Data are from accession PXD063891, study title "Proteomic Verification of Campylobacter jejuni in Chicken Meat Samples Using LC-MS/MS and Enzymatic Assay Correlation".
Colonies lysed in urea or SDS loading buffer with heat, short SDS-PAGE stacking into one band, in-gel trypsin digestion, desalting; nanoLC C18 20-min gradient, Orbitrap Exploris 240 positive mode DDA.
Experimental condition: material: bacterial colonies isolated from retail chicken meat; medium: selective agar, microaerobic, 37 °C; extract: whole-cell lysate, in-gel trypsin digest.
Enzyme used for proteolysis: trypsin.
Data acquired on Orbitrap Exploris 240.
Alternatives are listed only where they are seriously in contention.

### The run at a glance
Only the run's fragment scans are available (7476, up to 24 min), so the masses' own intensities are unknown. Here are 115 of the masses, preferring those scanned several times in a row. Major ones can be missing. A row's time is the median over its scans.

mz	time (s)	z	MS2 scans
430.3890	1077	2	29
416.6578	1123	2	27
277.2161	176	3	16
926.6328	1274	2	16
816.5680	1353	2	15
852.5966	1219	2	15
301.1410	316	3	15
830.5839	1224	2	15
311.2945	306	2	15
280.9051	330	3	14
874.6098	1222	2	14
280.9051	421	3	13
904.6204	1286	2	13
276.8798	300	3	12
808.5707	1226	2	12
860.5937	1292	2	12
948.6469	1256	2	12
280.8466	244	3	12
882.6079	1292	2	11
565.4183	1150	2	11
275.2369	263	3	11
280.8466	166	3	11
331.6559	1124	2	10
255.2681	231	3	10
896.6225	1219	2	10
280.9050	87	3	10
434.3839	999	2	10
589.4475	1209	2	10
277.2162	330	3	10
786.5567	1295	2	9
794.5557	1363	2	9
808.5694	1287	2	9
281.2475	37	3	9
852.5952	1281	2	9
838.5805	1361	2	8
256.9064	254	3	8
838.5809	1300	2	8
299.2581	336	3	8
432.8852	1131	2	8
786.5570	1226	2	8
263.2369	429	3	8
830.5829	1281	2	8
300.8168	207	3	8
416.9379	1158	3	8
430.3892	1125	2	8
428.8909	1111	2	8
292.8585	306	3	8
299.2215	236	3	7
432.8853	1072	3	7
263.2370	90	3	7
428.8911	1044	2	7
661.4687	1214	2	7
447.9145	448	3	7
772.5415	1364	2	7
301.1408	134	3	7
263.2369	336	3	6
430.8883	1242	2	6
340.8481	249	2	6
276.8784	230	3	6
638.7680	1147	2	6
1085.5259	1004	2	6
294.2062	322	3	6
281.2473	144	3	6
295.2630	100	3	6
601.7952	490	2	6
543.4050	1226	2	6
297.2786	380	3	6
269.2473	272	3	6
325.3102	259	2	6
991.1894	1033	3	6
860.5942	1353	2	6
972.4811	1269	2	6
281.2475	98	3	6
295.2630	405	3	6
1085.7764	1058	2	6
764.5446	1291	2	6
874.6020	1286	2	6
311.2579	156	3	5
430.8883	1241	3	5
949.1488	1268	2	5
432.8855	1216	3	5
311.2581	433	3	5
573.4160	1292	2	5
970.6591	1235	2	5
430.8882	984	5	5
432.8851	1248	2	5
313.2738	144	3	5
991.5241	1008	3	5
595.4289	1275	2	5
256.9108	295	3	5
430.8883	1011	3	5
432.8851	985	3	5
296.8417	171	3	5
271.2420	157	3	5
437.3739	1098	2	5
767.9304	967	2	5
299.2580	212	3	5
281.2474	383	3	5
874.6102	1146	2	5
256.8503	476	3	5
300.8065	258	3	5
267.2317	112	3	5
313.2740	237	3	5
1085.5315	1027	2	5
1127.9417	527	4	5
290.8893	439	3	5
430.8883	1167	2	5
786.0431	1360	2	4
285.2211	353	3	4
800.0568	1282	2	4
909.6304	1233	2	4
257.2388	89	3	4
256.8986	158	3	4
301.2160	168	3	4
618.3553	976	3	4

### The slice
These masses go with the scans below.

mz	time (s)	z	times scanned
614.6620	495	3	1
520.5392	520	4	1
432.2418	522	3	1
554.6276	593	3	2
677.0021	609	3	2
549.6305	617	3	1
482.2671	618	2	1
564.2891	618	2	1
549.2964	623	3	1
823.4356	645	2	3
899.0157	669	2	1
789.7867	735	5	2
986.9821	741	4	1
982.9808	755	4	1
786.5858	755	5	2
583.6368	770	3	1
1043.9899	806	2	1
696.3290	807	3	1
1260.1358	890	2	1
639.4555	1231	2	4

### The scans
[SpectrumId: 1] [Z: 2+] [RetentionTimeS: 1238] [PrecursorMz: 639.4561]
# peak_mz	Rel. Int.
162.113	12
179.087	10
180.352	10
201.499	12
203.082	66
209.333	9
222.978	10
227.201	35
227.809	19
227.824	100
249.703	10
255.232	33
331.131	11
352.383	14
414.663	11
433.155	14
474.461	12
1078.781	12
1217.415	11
Fragment matches: no assignments
Suggested sequence: no reliable match

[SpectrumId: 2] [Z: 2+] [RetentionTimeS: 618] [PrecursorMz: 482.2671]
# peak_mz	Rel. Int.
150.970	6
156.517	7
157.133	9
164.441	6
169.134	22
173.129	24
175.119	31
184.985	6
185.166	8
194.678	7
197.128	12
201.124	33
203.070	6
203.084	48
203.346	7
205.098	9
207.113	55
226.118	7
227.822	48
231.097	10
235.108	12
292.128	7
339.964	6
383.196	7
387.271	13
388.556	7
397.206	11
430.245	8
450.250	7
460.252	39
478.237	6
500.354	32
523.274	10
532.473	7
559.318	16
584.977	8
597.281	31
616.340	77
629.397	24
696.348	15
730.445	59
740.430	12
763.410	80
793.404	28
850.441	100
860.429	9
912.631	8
Fragment matches:
y1	175.119
y4	460.252
y5	559.318
y6	616.340
y7	763.410
y8	850.441
b2	201.124
a2	173.129
internal SFG	292.128
Suggested sequence: ISFGVGVER, high

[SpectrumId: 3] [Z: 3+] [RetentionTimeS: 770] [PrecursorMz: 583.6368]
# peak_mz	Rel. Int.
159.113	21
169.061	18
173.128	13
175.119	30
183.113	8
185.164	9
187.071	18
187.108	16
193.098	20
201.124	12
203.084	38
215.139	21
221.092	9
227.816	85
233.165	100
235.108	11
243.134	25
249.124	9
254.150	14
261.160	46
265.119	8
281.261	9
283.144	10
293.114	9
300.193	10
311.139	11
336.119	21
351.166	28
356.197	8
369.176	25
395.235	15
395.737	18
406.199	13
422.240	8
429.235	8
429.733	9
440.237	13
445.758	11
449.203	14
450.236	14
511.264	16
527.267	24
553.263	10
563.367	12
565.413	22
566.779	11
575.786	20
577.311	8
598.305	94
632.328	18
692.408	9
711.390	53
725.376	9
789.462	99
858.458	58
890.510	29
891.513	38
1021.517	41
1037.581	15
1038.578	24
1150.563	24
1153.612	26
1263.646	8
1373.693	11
Fragment matches:
y1	175.119
y4	440.237
y5	527.267
y6	598.305
y7	711.390
y7 2+	356.197
y8	858.458
y8 2+	429.733
y9	1021.517
y9 2+	511.264
y10	1150.563
y10 2+	575.786
y11	1263.646
y11 2+	632.328
y13 2+	725.376
b2	187.071
y10-H2O 2+	566.779
b2-H2O	169.061
b4-H2O	369.176
internal LSV	300.193
internal LEY	406.199
internal SVLE	429.235
internal LEYF	553.263
Suggested sequence: EGLSVLEYFIASHGAR, high

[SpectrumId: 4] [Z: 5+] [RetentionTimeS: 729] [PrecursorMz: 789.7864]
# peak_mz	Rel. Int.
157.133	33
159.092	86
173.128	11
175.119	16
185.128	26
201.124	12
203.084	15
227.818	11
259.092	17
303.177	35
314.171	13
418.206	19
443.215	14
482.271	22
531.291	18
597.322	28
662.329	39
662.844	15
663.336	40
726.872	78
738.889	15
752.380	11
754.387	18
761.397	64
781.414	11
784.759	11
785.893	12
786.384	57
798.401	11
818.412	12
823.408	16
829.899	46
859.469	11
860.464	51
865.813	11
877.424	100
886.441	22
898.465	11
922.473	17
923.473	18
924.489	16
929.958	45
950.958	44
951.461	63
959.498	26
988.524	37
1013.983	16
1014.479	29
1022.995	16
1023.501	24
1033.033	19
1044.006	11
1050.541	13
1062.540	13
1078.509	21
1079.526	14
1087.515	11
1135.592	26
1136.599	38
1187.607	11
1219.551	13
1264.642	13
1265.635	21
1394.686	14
Fragment matches:
y1	175.119
y6	752.380
y7	823.408
y8	922.473
y9	1050.541
y10	1187.607
y14 2+	786.384
y15 2+	829.899
y16 2+	886.441
y17 2+	929.958
y18 2+	1022.995
b4	482.271
b11 2+	597.322
b12 2+	662.844
b13 2+	726.872
b15 2+	877.424
b16 2+	950.958
b17 2+	1044.006
b18 2+	1087.515
y14-CH4SO 2+	754.387
y18-H2O 2+	1013.983
y18-NH3 2+	1014.479
b10-H2O 2+	531.291
b18-H2O 2+	1078.509
internal SL-CO	173.128
internal SL	201.124
W immonium	159.092
y8 isotope	923.473
b16 2+ isotope	951.461
y18 2+ isotope	1023.501
Suggested sequence: RLPDSGLRSPNMQWDFWSLSPESAHQVAYLM(ox)GPR, fairly high

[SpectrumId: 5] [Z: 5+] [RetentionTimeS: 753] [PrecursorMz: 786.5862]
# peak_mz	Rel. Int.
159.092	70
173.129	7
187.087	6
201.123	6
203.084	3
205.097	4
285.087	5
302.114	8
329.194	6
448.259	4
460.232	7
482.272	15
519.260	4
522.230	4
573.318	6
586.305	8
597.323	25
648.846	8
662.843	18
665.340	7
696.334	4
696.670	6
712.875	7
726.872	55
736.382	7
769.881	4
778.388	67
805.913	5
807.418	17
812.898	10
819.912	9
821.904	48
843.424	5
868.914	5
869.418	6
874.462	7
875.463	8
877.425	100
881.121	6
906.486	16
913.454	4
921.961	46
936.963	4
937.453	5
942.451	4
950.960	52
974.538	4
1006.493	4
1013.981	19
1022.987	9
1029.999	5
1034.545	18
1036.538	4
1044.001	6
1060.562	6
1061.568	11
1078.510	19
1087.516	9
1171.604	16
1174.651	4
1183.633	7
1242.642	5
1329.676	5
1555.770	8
Compared with scan 4, this peptide measures about 16.00 Da lighter. Recurring here: scan 4's b4, b11 2+, b12 2+, b13 2+, b15 2+, b16 2+, b17 2+ and b18 2+. Moved by the same mass: that scan's y6 to 736.382, y7 to 807.418, y8 to 906.486, y9 to 1034.545, y10 to 1171.604.
Fragment matches:
y3	329.194
y4	460.232
y5	573.318
y6	736.382
y7	807.418
y8	906.486
y9	1034.545
y10	1171.604
y10 2+	586.305
y11	1242.642
y12	1329.676
y12 2+	665.340
y14	1555.770
y14 2+	778.388
y14 3+	519.260
y15 2+	821.904
y17 2+	921.961
b4	482.272
b8 2+	448.259
b11 2+	597.323
b12 2+	662.843
b13 2+	726.872
b14 2+	819.912
b15 2+	877.425
b16 2+	950.960
b17 2+	1044.001
b17 3+	696.334
b18 2+	1087.516
y14-NH3 2+	769.881
y15-H2O 2+	812.898
y17-NH3 2+	913.454
y18-NH3 2+	1006.493
b15-NH3 2+	868.914
b16-NH3 2+	942.451
b18-H2O 2+	1078.510
internal SL-CO	173.129
internal SL	201.123
internal WD	302.114
internal PESAH	522.230
W immonium	159.092
b17 3+ isotope	696.670
b15-NH3 2+ isotope	869.418
Suggested sequence: RLPDSGLRSPNMQWDFWSLSPESAHQVAYLMGPR, high

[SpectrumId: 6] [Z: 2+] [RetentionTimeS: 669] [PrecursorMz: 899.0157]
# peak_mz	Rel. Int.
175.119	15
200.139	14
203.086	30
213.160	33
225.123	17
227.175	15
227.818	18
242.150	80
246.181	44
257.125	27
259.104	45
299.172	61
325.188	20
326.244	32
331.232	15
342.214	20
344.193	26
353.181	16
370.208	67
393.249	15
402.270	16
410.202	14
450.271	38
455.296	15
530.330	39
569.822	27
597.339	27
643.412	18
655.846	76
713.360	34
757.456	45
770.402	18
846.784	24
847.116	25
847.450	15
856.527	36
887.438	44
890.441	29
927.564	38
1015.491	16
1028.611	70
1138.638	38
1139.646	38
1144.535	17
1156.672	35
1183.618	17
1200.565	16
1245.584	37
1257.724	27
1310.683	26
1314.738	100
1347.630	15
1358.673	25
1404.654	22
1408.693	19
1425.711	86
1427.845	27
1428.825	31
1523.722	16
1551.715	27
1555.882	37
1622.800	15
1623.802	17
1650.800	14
Fragment matches:
y3	331.232
y4	402.270
y6	530.330
y7	643.412
y8	757.456
y9	856.527
y10	927.564
y11	1028.611
y12	1156.672
y13	1257.724
y14	1314.738
y17	1555.882
b2	242.150
b3	299.172
b4	370.208
y12-NH3	1139.646
b2-NH3	225.123
b4-NH3	353.181
a4	342.214
internal QGA	257.125
Suggested sequence: LQGALGTQTAVNLGAAAIK, high

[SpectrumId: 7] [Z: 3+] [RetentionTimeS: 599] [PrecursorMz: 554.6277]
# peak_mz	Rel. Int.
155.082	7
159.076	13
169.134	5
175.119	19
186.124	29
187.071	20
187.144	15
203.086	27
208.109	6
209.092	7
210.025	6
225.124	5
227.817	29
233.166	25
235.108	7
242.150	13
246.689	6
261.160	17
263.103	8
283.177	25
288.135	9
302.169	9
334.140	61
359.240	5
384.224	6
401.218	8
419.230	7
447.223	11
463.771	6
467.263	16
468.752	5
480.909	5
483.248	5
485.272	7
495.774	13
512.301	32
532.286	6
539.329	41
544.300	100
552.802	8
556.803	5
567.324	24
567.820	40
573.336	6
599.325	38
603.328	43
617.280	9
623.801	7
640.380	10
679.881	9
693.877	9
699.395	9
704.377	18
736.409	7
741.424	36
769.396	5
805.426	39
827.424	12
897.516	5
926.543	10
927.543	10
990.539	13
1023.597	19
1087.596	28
Fragment matches:
y1	175.119
y3	359.240
y5	603.328
y5 2+	302.169
y6	704.377
y7	805.426
y8 2+	467.263
y9	990.539
y9 2+	495.774
y10	1087.596
y10 2+	544.300
b2	187.071
b3	334.140
b4	447.223
y5-CH4SO	539.329
y6-CH4SO	640.380
y7-CH4SO	741.424
y9-CH4SO	926.543
y9-CH4SO 2+	463.771
y10-CH4SO	1023.597
y10-CH4SO 2+	512.301
y11-H2O 2+	599.325
a2	159.076
a4	419.230
internal PG	155.082
internal GK	186.124
internal FL-CO	233.166
internal DF-CO	235.108
internal LQ	242.150
internal FL	261.160
internal DF	263.103
internal PGK	283.177
internal PGKT	384.224
internal PGKTT	485.272
y9-CH4SO isotope	927.543
Suggested sequence: ADFLQPGKTTPM(ox)LAR, high

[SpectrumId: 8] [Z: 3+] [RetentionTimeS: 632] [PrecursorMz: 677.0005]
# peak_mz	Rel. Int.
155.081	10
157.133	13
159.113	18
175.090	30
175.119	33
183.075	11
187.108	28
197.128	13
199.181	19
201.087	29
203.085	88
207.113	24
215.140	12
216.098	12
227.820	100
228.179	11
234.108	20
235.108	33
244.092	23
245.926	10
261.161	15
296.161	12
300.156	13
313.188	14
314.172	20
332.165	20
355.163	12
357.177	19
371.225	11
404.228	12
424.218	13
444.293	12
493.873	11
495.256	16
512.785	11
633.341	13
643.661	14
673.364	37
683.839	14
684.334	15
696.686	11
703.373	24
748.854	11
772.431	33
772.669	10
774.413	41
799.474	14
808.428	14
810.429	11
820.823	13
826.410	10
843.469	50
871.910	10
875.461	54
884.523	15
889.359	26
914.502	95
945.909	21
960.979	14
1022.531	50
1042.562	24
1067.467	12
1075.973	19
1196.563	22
Fragment matches:
y1	175.119
y7	808.428
y11	1196.563
y13 2+	683.839
b2	235.108
y5-NH3 2+	296.161
a2	207.113
Suggested sequence: AYISVEGISDADAEKYAAR, low

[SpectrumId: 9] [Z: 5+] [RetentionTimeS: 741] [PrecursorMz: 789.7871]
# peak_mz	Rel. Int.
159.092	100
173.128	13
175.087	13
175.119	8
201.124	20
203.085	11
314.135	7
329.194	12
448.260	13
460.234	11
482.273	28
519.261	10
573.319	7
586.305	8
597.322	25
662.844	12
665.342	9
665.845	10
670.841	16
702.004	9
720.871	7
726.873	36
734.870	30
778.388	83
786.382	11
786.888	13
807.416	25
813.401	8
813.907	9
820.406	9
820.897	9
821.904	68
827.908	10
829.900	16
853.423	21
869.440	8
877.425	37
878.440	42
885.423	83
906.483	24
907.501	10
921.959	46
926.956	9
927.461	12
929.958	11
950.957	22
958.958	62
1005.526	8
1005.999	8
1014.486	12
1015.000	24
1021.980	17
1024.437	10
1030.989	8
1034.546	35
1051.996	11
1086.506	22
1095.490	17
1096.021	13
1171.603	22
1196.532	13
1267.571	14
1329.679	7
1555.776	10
The same precursor as scan 4 and at about the same time. A modification may sit on another residue here, which would move the fragments between the two sites. The peaks in common include scan 4's b4, b11 2+ and y1.
Fragment matches:
y1	175.119
y3	329.194
y4	460.234
y5	573.319
y7	807.416
y8	906.483
y9	1034.546
y10	1171.603
y10 2+	586.305
y12	1329.679
y12 2+	665.342
y14	1555.776
y14 2+	778.388
y14 3+	519.261
y15 2+	821.904
y16 2+	878.440
y17 2+	921.959
y18 2+	1015.000
b4	482.273
b8 2+	448.260
b11 2+	597.322
b12 2+	670.841
b13 2+	734.870
b14 2+	827.908
b15 2+	885.423
b16 2+	958.958
b17 2+	1051.996
y16-H2O 2+	869.440
y18-H2O 2+	1005.999
b18-H2O 2+	1086.506
precursor-NH3 5+	786.382
internal SL-CO	173.128
internal SL	201.124
internal SPE	314.135
W immonium	159.092
y12 2+ isotope	665.845
Suggested sequence: RLPDSGLRSPNM(ox)QWDFWSLSPESAHQVAYLMGPR, fairly high

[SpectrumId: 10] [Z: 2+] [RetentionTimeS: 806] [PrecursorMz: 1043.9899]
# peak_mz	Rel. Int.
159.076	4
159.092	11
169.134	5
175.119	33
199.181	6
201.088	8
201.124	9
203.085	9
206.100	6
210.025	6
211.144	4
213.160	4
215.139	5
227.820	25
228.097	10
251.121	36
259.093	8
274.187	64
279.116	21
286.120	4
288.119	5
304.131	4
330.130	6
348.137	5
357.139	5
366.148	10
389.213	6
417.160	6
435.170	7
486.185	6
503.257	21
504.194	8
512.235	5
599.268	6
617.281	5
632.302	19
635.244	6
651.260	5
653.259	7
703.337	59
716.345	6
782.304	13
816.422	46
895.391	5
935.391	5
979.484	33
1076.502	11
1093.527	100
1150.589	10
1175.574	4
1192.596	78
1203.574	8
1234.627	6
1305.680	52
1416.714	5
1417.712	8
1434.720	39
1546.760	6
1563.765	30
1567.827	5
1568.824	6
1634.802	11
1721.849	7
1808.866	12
Fragment matches:
y1	175.119
y2	274.187
y3	389.213
y4	503.257
y5	632.302
y6	703.337
y7	816.422
y8	979.484
y9	1093.527
y10	1192.596
y11	1305.680
y12	1434.720
y13	1563.765
y14	1634.802
y15	1721.849
y16	1808.866
b2	279.116
b3	366.148
b6	653.259
b7	782.304
b8	895.391
y9-NH3	1076.502
y10-NH3	1175.574
y12-H2O	1416.714
b3-H2O	348.137
b4-H2O	435.170
b6-H2O	635.244
a2	251.121
internal SA	159.076
internal AE	201.088
internal LV	213.160
internal EE	259.093
internal SAE	288.119
internal AEE	330.130
internal SAEE	417.160
y12-H2O isotope	1417.712
Suggested sequence: MFSSAEELVNYIAENDVR, high

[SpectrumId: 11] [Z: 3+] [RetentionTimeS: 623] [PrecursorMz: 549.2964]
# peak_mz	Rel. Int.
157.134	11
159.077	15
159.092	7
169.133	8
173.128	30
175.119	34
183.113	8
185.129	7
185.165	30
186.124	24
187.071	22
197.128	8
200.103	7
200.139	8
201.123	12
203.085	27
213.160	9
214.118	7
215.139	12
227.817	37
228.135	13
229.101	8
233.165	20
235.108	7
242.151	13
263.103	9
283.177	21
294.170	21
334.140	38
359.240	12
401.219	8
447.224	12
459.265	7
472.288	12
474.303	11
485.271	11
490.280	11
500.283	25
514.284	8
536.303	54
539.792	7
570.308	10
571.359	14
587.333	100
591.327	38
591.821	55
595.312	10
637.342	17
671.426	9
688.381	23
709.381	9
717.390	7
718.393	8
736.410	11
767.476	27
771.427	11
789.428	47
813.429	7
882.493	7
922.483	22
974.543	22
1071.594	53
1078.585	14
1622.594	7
Relative to scan 7, the neutral mass is about 15.99 Da lighter. Recurring here: scan 7's b2, b3, b4, y1 and y3. Shifted by that mass, divided by the ion's charge: scan 7's y5 to 587.333, y5 2+ to 294.170, y6 to 688.381, y7 to 789.428, y8 2+ to 459.265.
Fragment matches:
y1	175.119
y3	359.240
y4	490.280
y5	587.333
y5 2+	294.170
y6	688.381
y7	789.428
y8 2+	459.265
y9	974.543
y10	1071.594
y10 2+	536.303
b2	187.071
b3	334.140
b4	447.224
y5-NH3	570.308
y11-H2O 2+	591.327
y11-NH3 2+	591.821
a2	159.077
internal LA-CO	157.134
internal LA	185.129
internal GK	186.124
internal PM	229.101
internal DF-CO	235.108
internal LQ	242.151
internal DF	263.103
internal PGK	283.177
internal PGKTT	485.271
Suggested sequence: ADFLQPGKTTPMLAR, high

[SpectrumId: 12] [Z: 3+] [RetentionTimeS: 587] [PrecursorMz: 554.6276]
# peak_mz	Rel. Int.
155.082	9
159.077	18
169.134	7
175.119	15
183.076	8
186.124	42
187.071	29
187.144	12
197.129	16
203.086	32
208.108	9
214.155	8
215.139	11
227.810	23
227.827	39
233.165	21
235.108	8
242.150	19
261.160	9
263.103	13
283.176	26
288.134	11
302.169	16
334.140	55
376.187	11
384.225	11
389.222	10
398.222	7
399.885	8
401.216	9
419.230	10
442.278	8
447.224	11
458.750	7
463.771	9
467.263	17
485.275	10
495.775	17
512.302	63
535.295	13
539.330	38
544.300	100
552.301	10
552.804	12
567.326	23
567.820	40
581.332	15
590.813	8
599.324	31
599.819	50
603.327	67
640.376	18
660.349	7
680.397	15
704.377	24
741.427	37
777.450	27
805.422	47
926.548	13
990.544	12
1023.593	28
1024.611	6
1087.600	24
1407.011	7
Same precursor as scan 7 and at about the same time. Shared peaks include that scan's y5 2+, y6, y7, y8 2+, y9, y9 2+, y10 and y10 2+.
Fragment matches:
y1	175.119
y5	603.327
y5 2+	302.169
y6	704.377
y7	805.422
y8 2+	467.263
y9	990.544
y9 2+	495.775
y10	1087.600
y10 2+	544.300
b2	187.071
b3	334.140
b4	447.224
y4-CH4SO	442.278
y5-CH4SO	539.330
y6-CH4SO	640.376
y7-CH4SO	741.427
y8-NH3 2+	458.750
y9-CH4SO	926.548
y9-CH4SO 2+	463.771
y10-CH4SO	1023.593
y10-CH4SO 2+	512.302
y10-H2O 2+	535.295
y11-H2O 2+	599.324
y11-NH3 2+	599.819
a2	159.077
a4	419.230
internal PG	155.082
internal GK	186.124
internal LQ-CO	214.155
internal FL-CO	233.165
internal DF-CO	235.108
internal LQ	242.150
internal FL	261.160
internal DF	263.103
internal PGK	283.176
internal DFL	376.187
internal PGKT	384.225
internal PGKTT	485.275
Suggested sequence: ADFLQPGKTTPM(ox)LAR, high

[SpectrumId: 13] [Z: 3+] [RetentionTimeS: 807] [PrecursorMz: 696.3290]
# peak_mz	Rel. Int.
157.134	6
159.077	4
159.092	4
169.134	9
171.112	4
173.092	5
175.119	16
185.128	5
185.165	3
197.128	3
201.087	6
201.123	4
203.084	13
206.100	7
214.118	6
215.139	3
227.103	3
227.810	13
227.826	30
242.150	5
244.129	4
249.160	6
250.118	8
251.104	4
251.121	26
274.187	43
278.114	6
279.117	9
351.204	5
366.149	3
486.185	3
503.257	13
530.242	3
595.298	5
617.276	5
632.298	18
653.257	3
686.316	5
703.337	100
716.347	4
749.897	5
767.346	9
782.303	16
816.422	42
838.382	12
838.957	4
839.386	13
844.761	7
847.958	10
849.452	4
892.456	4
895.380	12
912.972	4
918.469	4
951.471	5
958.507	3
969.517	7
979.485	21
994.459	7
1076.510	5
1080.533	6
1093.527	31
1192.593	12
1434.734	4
Same neutral mass as scan 10, in a different charge state and at about the same time. Recurring here: that scan's y4, y5, y6, y7, y8, y9, y10 and y12.
Fragment matches:
y1	175.119
y2	274.187
y4	503.257
y5	632.298
y6	703.337
y7	816.422
y8	979.485
y9	1093.527
y10	1192.593
y12	1434.734
b2	279.117
b3	366.149
b6	653.257
b7	782.303
b8	895.380
b9	994.459
y6-NH3	686.316
y9-NH3	1076.510
a2	251.121
internal IA-CO	157.134
internal SA	159.077
internal AE-CO	173.092
internal IA	185.128
internal AE	201.087
internal VN	214.118
internal NY-CO	250.118
internal NY	278.114
Suggested sequence: MFSSAEELVNYIAENDVR, high

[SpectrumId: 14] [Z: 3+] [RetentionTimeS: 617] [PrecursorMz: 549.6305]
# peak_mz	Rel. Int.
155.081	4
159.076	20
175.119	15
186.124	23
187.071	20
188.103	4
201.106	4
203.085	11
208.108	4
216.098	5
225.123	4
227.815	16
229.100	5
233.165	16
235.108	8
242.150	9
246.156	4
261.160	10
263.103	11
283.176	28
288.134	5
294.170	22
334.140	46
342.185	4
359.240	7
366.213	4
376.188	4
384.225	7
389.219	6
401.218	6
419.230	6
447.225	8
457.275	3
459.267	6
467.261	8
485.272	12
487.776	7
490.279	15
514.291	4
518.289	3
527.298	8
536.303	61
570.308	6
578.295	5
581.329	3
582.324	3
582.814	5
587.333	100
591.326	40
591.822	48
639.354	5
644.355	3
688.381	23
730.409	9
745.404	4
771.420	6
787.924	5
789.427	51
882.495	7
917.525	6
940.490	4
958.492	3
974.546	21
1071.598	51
Fragment matches:
y1	175.119
y2	246.156
y3	359.240
y4	490.279
y5	587.333
y5 2+	294.170
y6	688.381
y7	789.427
y8	917.525
y8 2+	459.267
y9	974.546
y9 2+	487.776
y10	1071.598
y10 2+	536.303
y13 2+	730.409
y14 2+	787.924
b2	187.071
b3	334.140
b4	447.225
b9	958.492
y5-NH3	570.308
y7-H2O	771.420
y10-H2O 2+	527.298
y11-H2O 2+	591.326
y11-NH3 2+	591.822
b9-H2O	940.490
a2	159.076
a4	419.230
internal PG	155.081
internal GK	186.124
internal PM-CO	201.106
internal PM	229.100
internal FL-CO	233.165
internal DF-CO	235.108
internal LQ	242.150
internal FL	261.160
internal DF	263.103
internal PGK	283.176
internal PML	342.185
internal DFL	376.188
internal PGKT	384.225
internal FLQ	389.219
internal PGKTT	485.272
internal PGKTTP	582.324
Suggested sequence: ADFLQPGKTTPMLAR via the M+1 peak, high

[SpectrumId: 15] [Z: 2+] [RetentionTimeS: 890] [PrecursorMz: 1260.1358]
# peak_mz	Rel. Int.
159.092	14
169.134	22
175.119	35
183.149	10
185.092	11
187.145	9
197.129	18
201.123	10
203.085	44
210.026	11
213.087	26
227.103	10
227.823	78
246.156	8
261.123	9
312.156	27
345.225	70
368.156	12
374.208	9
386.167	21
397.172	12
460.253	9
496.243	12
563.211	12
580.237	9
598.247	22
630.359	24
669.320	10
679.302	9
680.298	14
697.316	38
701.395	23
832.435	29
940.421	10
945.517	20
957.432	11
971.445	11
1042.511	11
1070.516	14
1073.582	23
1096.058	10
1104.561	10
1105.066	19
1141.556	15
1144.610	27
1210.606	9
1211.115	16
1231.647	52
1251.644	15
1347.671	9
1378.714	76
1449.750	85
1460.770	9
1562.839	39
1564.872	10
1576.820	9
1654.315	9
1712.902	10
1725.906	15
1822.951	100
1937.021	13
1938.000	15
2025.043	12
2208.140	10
Fragment matches:
y1	175.119
y3	345.225
y4	460.253
y6	630.359
y7	701.395
y8	832.435
y9	945.517
y10	1073.582
y11	1144.610
y12	1231.647
y13	1378.714
y14	1449.750
y15	1562.839
y16	1725.906
y17	1822.951
y18	1937.021
y21	2208.140
y21 2+	1104.561
y23 2+	1210.606
b2	197.129
b3	312.156
b5	496.243
b7	697.316
b9	957.432
b10	1070.516
b11	1141.556
y21-NH3 2+	1096.058
b7-H2O	679.302
b7-NH3	680.298
a2	169.134
a7	669.320
internal PS	185.092
internal MA	203.085
internal PD	213.087
internal PY	261.123
internal PYL	374.208
internal PSSN	386.167
internal PDPS	397.172
internal PDPSSN	598.247
y21 2+ isotope	1105.066
y23 2+ isotope	1211.115
Suggested sequence: VPDPSSNPYLAFSAQLMAGLDGIR, high

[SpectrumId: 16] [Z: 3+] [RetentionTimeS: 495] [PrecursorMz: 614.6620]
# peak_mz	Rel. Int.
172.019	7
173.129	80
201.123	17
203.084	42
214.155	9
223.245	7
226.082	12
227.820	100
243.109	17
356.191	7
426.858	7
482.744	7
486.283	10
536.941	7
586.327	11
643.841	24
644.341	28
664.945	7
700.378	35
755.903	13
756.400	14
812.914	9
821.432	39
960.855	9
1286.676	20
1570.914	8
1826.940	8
Fragment matches:
y8 2+	486.283
y10 2+	586.327
y11	1286.676
y11 2+	643.841
y12 2+	700.378
y14 2+	821.432
b2	201.123
y13-NH3 2+	755.903
y14-NH3 2+	812.914
a2	173.129
internal NQ	243.109
internal LNQ	356.191
y11 2+ isotope	644.341
y13-NH3 2+ isotope	756.400
Suggested sequence: SLNQIDAESNRPELKK, fairly high

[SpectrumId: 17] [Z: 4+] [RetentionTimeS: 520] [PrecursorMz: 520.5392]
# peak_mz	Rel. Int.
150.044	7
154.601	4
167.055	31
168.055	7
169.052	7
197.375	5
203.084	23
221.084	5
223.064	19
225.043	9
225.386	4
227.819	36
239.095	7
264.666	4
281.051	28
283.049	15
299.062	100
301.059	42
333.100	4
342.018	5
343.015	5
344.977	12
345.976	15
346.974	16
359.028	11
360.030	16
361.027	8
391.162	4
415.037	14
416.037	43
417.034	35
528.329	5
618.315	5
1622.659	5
Fragment matches: no assignments
Suggested sequence: none found

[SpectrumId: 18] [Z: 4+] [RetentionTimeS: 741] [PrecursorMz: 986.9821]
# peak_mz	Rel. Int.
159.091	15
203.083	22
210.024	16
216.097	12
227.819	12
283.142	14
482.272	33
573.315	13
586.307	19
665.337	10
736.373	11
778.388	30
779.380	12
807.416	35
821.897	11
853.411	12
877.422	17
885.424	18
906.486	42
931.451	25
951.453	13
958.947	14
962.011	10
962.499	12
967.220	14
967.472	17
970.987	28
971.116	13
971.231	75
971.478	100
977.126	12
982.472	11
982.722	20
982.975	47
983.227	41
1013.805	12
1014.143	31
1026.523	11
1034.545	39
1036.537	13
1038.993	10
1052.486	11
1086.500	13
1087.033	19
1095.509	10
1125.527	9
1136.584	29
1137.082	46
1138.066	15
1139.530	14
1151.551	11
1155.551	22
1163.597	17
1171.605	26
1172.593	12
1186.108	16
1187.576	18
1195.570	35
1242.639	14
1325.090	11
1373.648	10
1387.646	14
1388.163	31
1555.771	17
Same neutral mass as scan 9, in a different charge state and at about the same time. Shared peaks include that scan's y8, y9, y10, y10 2+, y12 2+, y14, y14 2+ and y15 2+.
Fragment matches:
y5	573.315
y6	736.373
y7	807.416
y8	906.486
y9	1034.545
y10	1171.605
y10 2+	586.307
y11	1242.639
y12 2+	665.337
y14	1555.771
y14 2+	778.388
y15 2+	821.897
b4	482.272
b15 2+	885.424
b16 2+	958.947
b18 2+	1095.509
b20 2+	1195.570
b24 2+	1387.646
b25 3+	971.116
b26 3+	1013.805
b18-H2O 2+	1086.500
precursor-H2O 4+	982.472
precursor-NH3 4+	982.722
W immonium	159.091
precursor-NH3 4+ isotope	982.975
precursor-NH3 4+ 2nd isotope	983.227
b26 3+ isotope	1014.143
Suggested sequence: RLPDSGLRSPNM(ox)QWDFWSLSPESAHQVAYLMGPR, fairly high

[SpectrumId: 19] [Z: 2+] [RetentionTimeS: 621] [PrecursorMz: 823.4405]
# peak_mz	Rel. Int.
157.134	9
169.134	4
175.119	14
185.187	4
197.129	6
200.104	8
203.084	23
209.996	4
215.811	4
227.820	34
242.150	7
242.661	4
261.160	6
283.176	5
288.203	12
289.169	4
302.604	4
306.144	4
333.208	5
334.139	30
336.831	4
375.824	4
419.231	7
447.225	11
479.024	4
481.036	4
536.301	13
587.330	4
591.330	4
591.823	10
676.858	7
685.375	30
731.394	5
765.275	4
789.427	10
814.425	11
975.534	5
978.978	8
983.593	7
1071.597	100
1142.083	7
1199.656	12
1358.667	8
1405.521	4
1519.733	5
The same neutral mass as scan 11, at another charge and at about the same time. Shared peaks include scan 11's b3, b4, y1, y5, y7, y10 and y10 2+.
Fragment matches:
y1	175.119
y5	587.330
y7	789.427
y10	1071.597
y10 2+	536.301
y11	1199.656
b3	334.139
b4	447.225
y11-H2O 2+	591.330
y11-NH3 2+	591.823
a3	306.144
a4	419.231
internal LQ	242.150
internal FL	261.160
internal PGK	283.176
Suggested sequence: ADFLQPGKTTPMLAR, fairly high

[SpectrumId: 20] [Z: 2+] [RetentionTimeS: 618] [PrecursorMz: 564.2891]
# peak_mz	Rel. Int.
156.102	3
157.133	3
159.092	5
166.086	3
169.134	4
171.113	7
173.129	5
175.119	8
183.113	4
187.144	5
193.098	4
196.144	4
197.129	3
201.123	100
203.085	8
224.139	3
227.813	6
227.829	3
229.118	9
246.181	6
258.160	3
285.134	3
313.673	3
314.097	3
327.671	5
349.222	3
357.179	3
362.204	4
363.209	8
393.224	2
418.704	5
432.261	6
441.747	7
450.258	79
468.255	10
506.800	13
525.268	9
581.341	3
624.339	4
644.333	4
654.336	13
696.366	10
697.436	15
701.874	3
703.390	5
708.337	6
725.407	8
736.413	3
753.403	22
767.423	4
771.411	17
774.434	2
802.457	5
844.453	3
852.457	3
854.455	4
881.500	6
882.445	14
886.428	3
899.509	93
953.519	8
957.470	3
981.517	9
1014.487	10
Fragment matches: no assignments
Suggested sequence: not identified

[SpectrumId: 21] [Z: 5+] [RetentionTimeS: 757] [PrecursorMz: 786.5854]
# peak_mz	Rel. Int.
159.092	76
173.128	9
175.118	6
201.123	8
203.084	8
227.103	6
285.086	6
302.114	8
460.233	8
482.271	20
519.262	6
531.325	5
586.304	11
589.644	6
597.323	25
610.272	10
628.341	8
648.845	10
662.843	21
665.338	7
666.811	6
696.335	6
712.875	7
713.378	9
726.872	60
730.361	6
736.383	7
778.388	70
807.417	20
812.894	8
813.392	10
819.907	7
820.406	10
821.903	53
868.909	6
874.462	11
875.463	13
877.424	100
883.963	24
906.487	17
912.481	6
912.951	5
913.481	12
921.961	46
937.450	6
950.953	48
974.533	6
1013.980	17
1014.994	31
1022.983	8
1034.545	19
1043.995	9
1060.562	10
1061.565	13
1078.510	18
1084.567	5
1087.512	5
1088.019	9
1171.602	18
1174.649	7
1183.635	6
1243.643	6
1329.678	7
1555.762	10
Same precursor as scan 5 and at about the same time. The peaks in common include scan 5's y10 2+, y12, y12 2+, y14, y14 2+, y14 3+, y15 2+ and y17 2+.
Fragment matches:
y1	175.118
y4	460.233
y6	736.383
y7	807.417
y8	906.487
y9	1034.545
y10	1171.602
y10 2+	586.304
y12	1329.678
y12 2+	665.338
y14	1555.762
y14 2+	778.388
y14 3+	519.262
y15 2+	821.903
y17 2+	921.961
y18 2+	1014.994
b4	482.271
b11 2+	597.323
b12 2+	662.843
b13 2+	726.872
b14 2+	819.907
b15 2+	877.424
b16 2+	950.953
b17 2+	1043.995
b17 3+	696.335
b18 2+	1087.512
y15-H2O 2+	812.894
y15-NH3 2+	813.392
y17-H2O 2+	912.951
b15-NH3 2+	868.909
b18-H2O 2+	1078.510
internal SL-CO	173.128
internal SL	201.123
internal PE	227.103
internal WD	302.114
W immonium	159.092
b14 2+ isotope	820.406
b18 2+ isotope	1088.019
Suggested sequence: RLPDSGLRSPNMQWDFWSLSPESAHQVAYLMGPR, high

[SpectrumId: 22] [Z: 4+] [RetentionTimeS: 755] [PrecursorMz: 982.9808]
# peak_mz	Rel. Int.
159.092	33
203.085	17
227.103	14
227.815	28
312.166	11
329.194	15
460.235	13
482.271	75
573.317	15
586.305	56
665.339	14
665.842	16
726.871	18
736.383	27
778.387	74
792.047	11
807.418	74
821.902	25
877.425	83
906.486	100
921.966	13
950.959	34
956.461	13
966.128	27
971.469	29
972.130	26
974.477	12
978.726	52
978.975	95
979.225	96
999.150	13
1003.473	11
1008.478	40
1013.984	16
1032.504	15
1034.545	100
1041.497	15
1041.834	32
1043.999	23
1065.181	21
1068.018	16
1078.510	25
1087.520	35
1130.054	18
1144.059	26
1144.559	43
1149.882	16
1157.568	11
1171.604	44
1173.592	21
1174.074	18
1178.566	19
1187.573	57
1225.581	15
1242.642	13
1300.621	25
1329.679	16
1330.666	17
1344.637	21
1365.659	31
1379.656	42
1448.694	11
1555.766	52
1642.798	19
The same neutral mass as scan 5, at another charge and at about the same time. Recurring here: that scan's y10 2+, y11, y12, y12 2+, y14, y14 2+, y15 2+ and y17 2+.
Fragment matches:
y3	329.194
y4	460.235
y5	573.317
y6	736.383
y7	807.418
y8	906.486
y9	1034.545
y10	1171.604
y10 2+	586.305
y11	1242.642
y12	1329.679
y12 2+	665.339
y14	1555.766
y14 2+	778.387
y15	1642.798
y15 2+	821.902
y17 2+	921.966
y30 3+	1149.882
b4	482.271
b13 2+	726.871
b15 2+	877.425
b16 2+	950.959
b17 2+	1043.999
b18 2+	1087.520
b19 2+	1144.059
b20 2+	1187.573
b20 3+	792.047
b22 2+	1300.621
b24 2+	1379.656
b26 3+	1008.478
b27 3+	1041.497
b28 3+	1065.181
y3-NH3	312.166
b18-H2O 2+	1078.510
b20-H2O 2+	1178.566
precursor-NH3 4+	978.726
internal PE	227.103
W immonium	159.092
y12 2+ isotope	665.842
precursor-NH3 4+ isotope	978.975
precursor-NH3 4+ 2nd isotope	979.225
b27 3+ isotope	1041.834
b19 2+ isotope	1144.559
Suggested sequence: RLPDSGLRSPNMQWDFWSLSPESAHQVAYLMGPR, high

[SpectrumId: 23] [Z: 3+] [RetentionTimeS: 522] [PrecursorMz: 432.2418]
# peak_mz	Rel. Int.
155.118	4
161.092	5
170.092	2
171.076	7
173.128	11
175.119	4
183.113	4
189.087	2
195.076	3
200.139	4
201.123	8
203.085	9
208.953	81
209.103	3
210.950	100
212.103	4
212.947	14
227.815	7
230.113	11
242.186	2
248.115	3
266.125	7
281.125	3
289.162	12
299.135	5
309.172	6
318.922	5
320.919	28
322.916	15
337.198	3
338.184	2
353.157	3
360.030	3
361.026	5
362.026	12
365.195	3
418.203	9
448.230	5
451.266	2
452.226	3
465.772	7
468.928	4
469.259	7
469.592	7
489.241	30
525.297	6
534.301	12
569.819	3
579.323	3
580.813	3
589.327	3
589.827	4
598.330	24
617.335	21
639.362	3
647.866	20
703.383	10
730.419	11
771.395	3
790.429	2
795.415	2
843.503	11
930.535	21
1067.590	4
Fragment matches:
y1	175.119
y3	289.162
y4	418.203
y5	489.241
y6	617.335
y6 2+	309.172
y7	730.419
y8	843.503
y9	930.535
y9 2+	465.772
y10	1067.590
y10 2+	534.301
y11 2+	569.819
y12 2+	598.330
b4	365.195
b5	452.226
y10-H2O 2+	525.297
y12-H2O 2+	589.327
a3	200.139
a4	337.198
precursor 2+	647.866
internal GAH	266.125
internal HSL	338.184
internal GAHS	353.157
internal HSLL	451.266
y12-H2O 2+ isotope	589.827
Suggested sequence: VGAHSLLKAEGGR, high

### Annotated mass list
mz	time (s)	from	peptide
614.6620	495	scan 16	SLNQIDAESNRPELKK
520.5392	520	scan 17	unknown
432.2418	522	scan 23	VGAHSLLKAEGGR
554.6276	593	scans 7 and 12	ADFLQPGKTTPM(ox)LAR
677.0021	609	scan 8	AYISVEGISDADAEKYAAR (uncertain)
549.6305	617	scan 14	ADFLQPGKTTPMLAR via the M+1 peak
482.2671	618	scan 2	ISFGVGVER
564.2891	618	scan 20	unknown
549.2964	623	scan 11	ADFLQPGKTTPMLAR
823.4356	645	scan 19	ADFLQPGKTTPMLAR
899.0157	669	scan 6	LQGALGTQTAVNLGAAAIK
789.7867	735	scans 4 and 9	RLPDSGLRSPNM(ox)QWDFWSLSPESAHQVAYLMGPR
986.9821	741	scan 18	RLPDSGLRSPNM(ox)QWDFWSLSPESAHQVAYLMGPR
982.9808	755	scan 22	RLPDSGLRSPNMQWDFWSLSPESAHQVAYLMGPR
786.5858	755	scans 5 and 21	RLPDSGLRSPNMQWDFWSLSPESAHQVAYLMGPR
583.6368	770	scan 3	EGLSVLEYFIASHGAR
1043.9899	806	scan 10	MFSSAEELVNYIAENDVR
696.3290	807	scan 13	MFSSAEELVNYIAENDVR
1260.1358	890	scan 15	VPDPSSNPYLAFSAQLMAGLDGIR
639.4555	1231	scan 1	unknown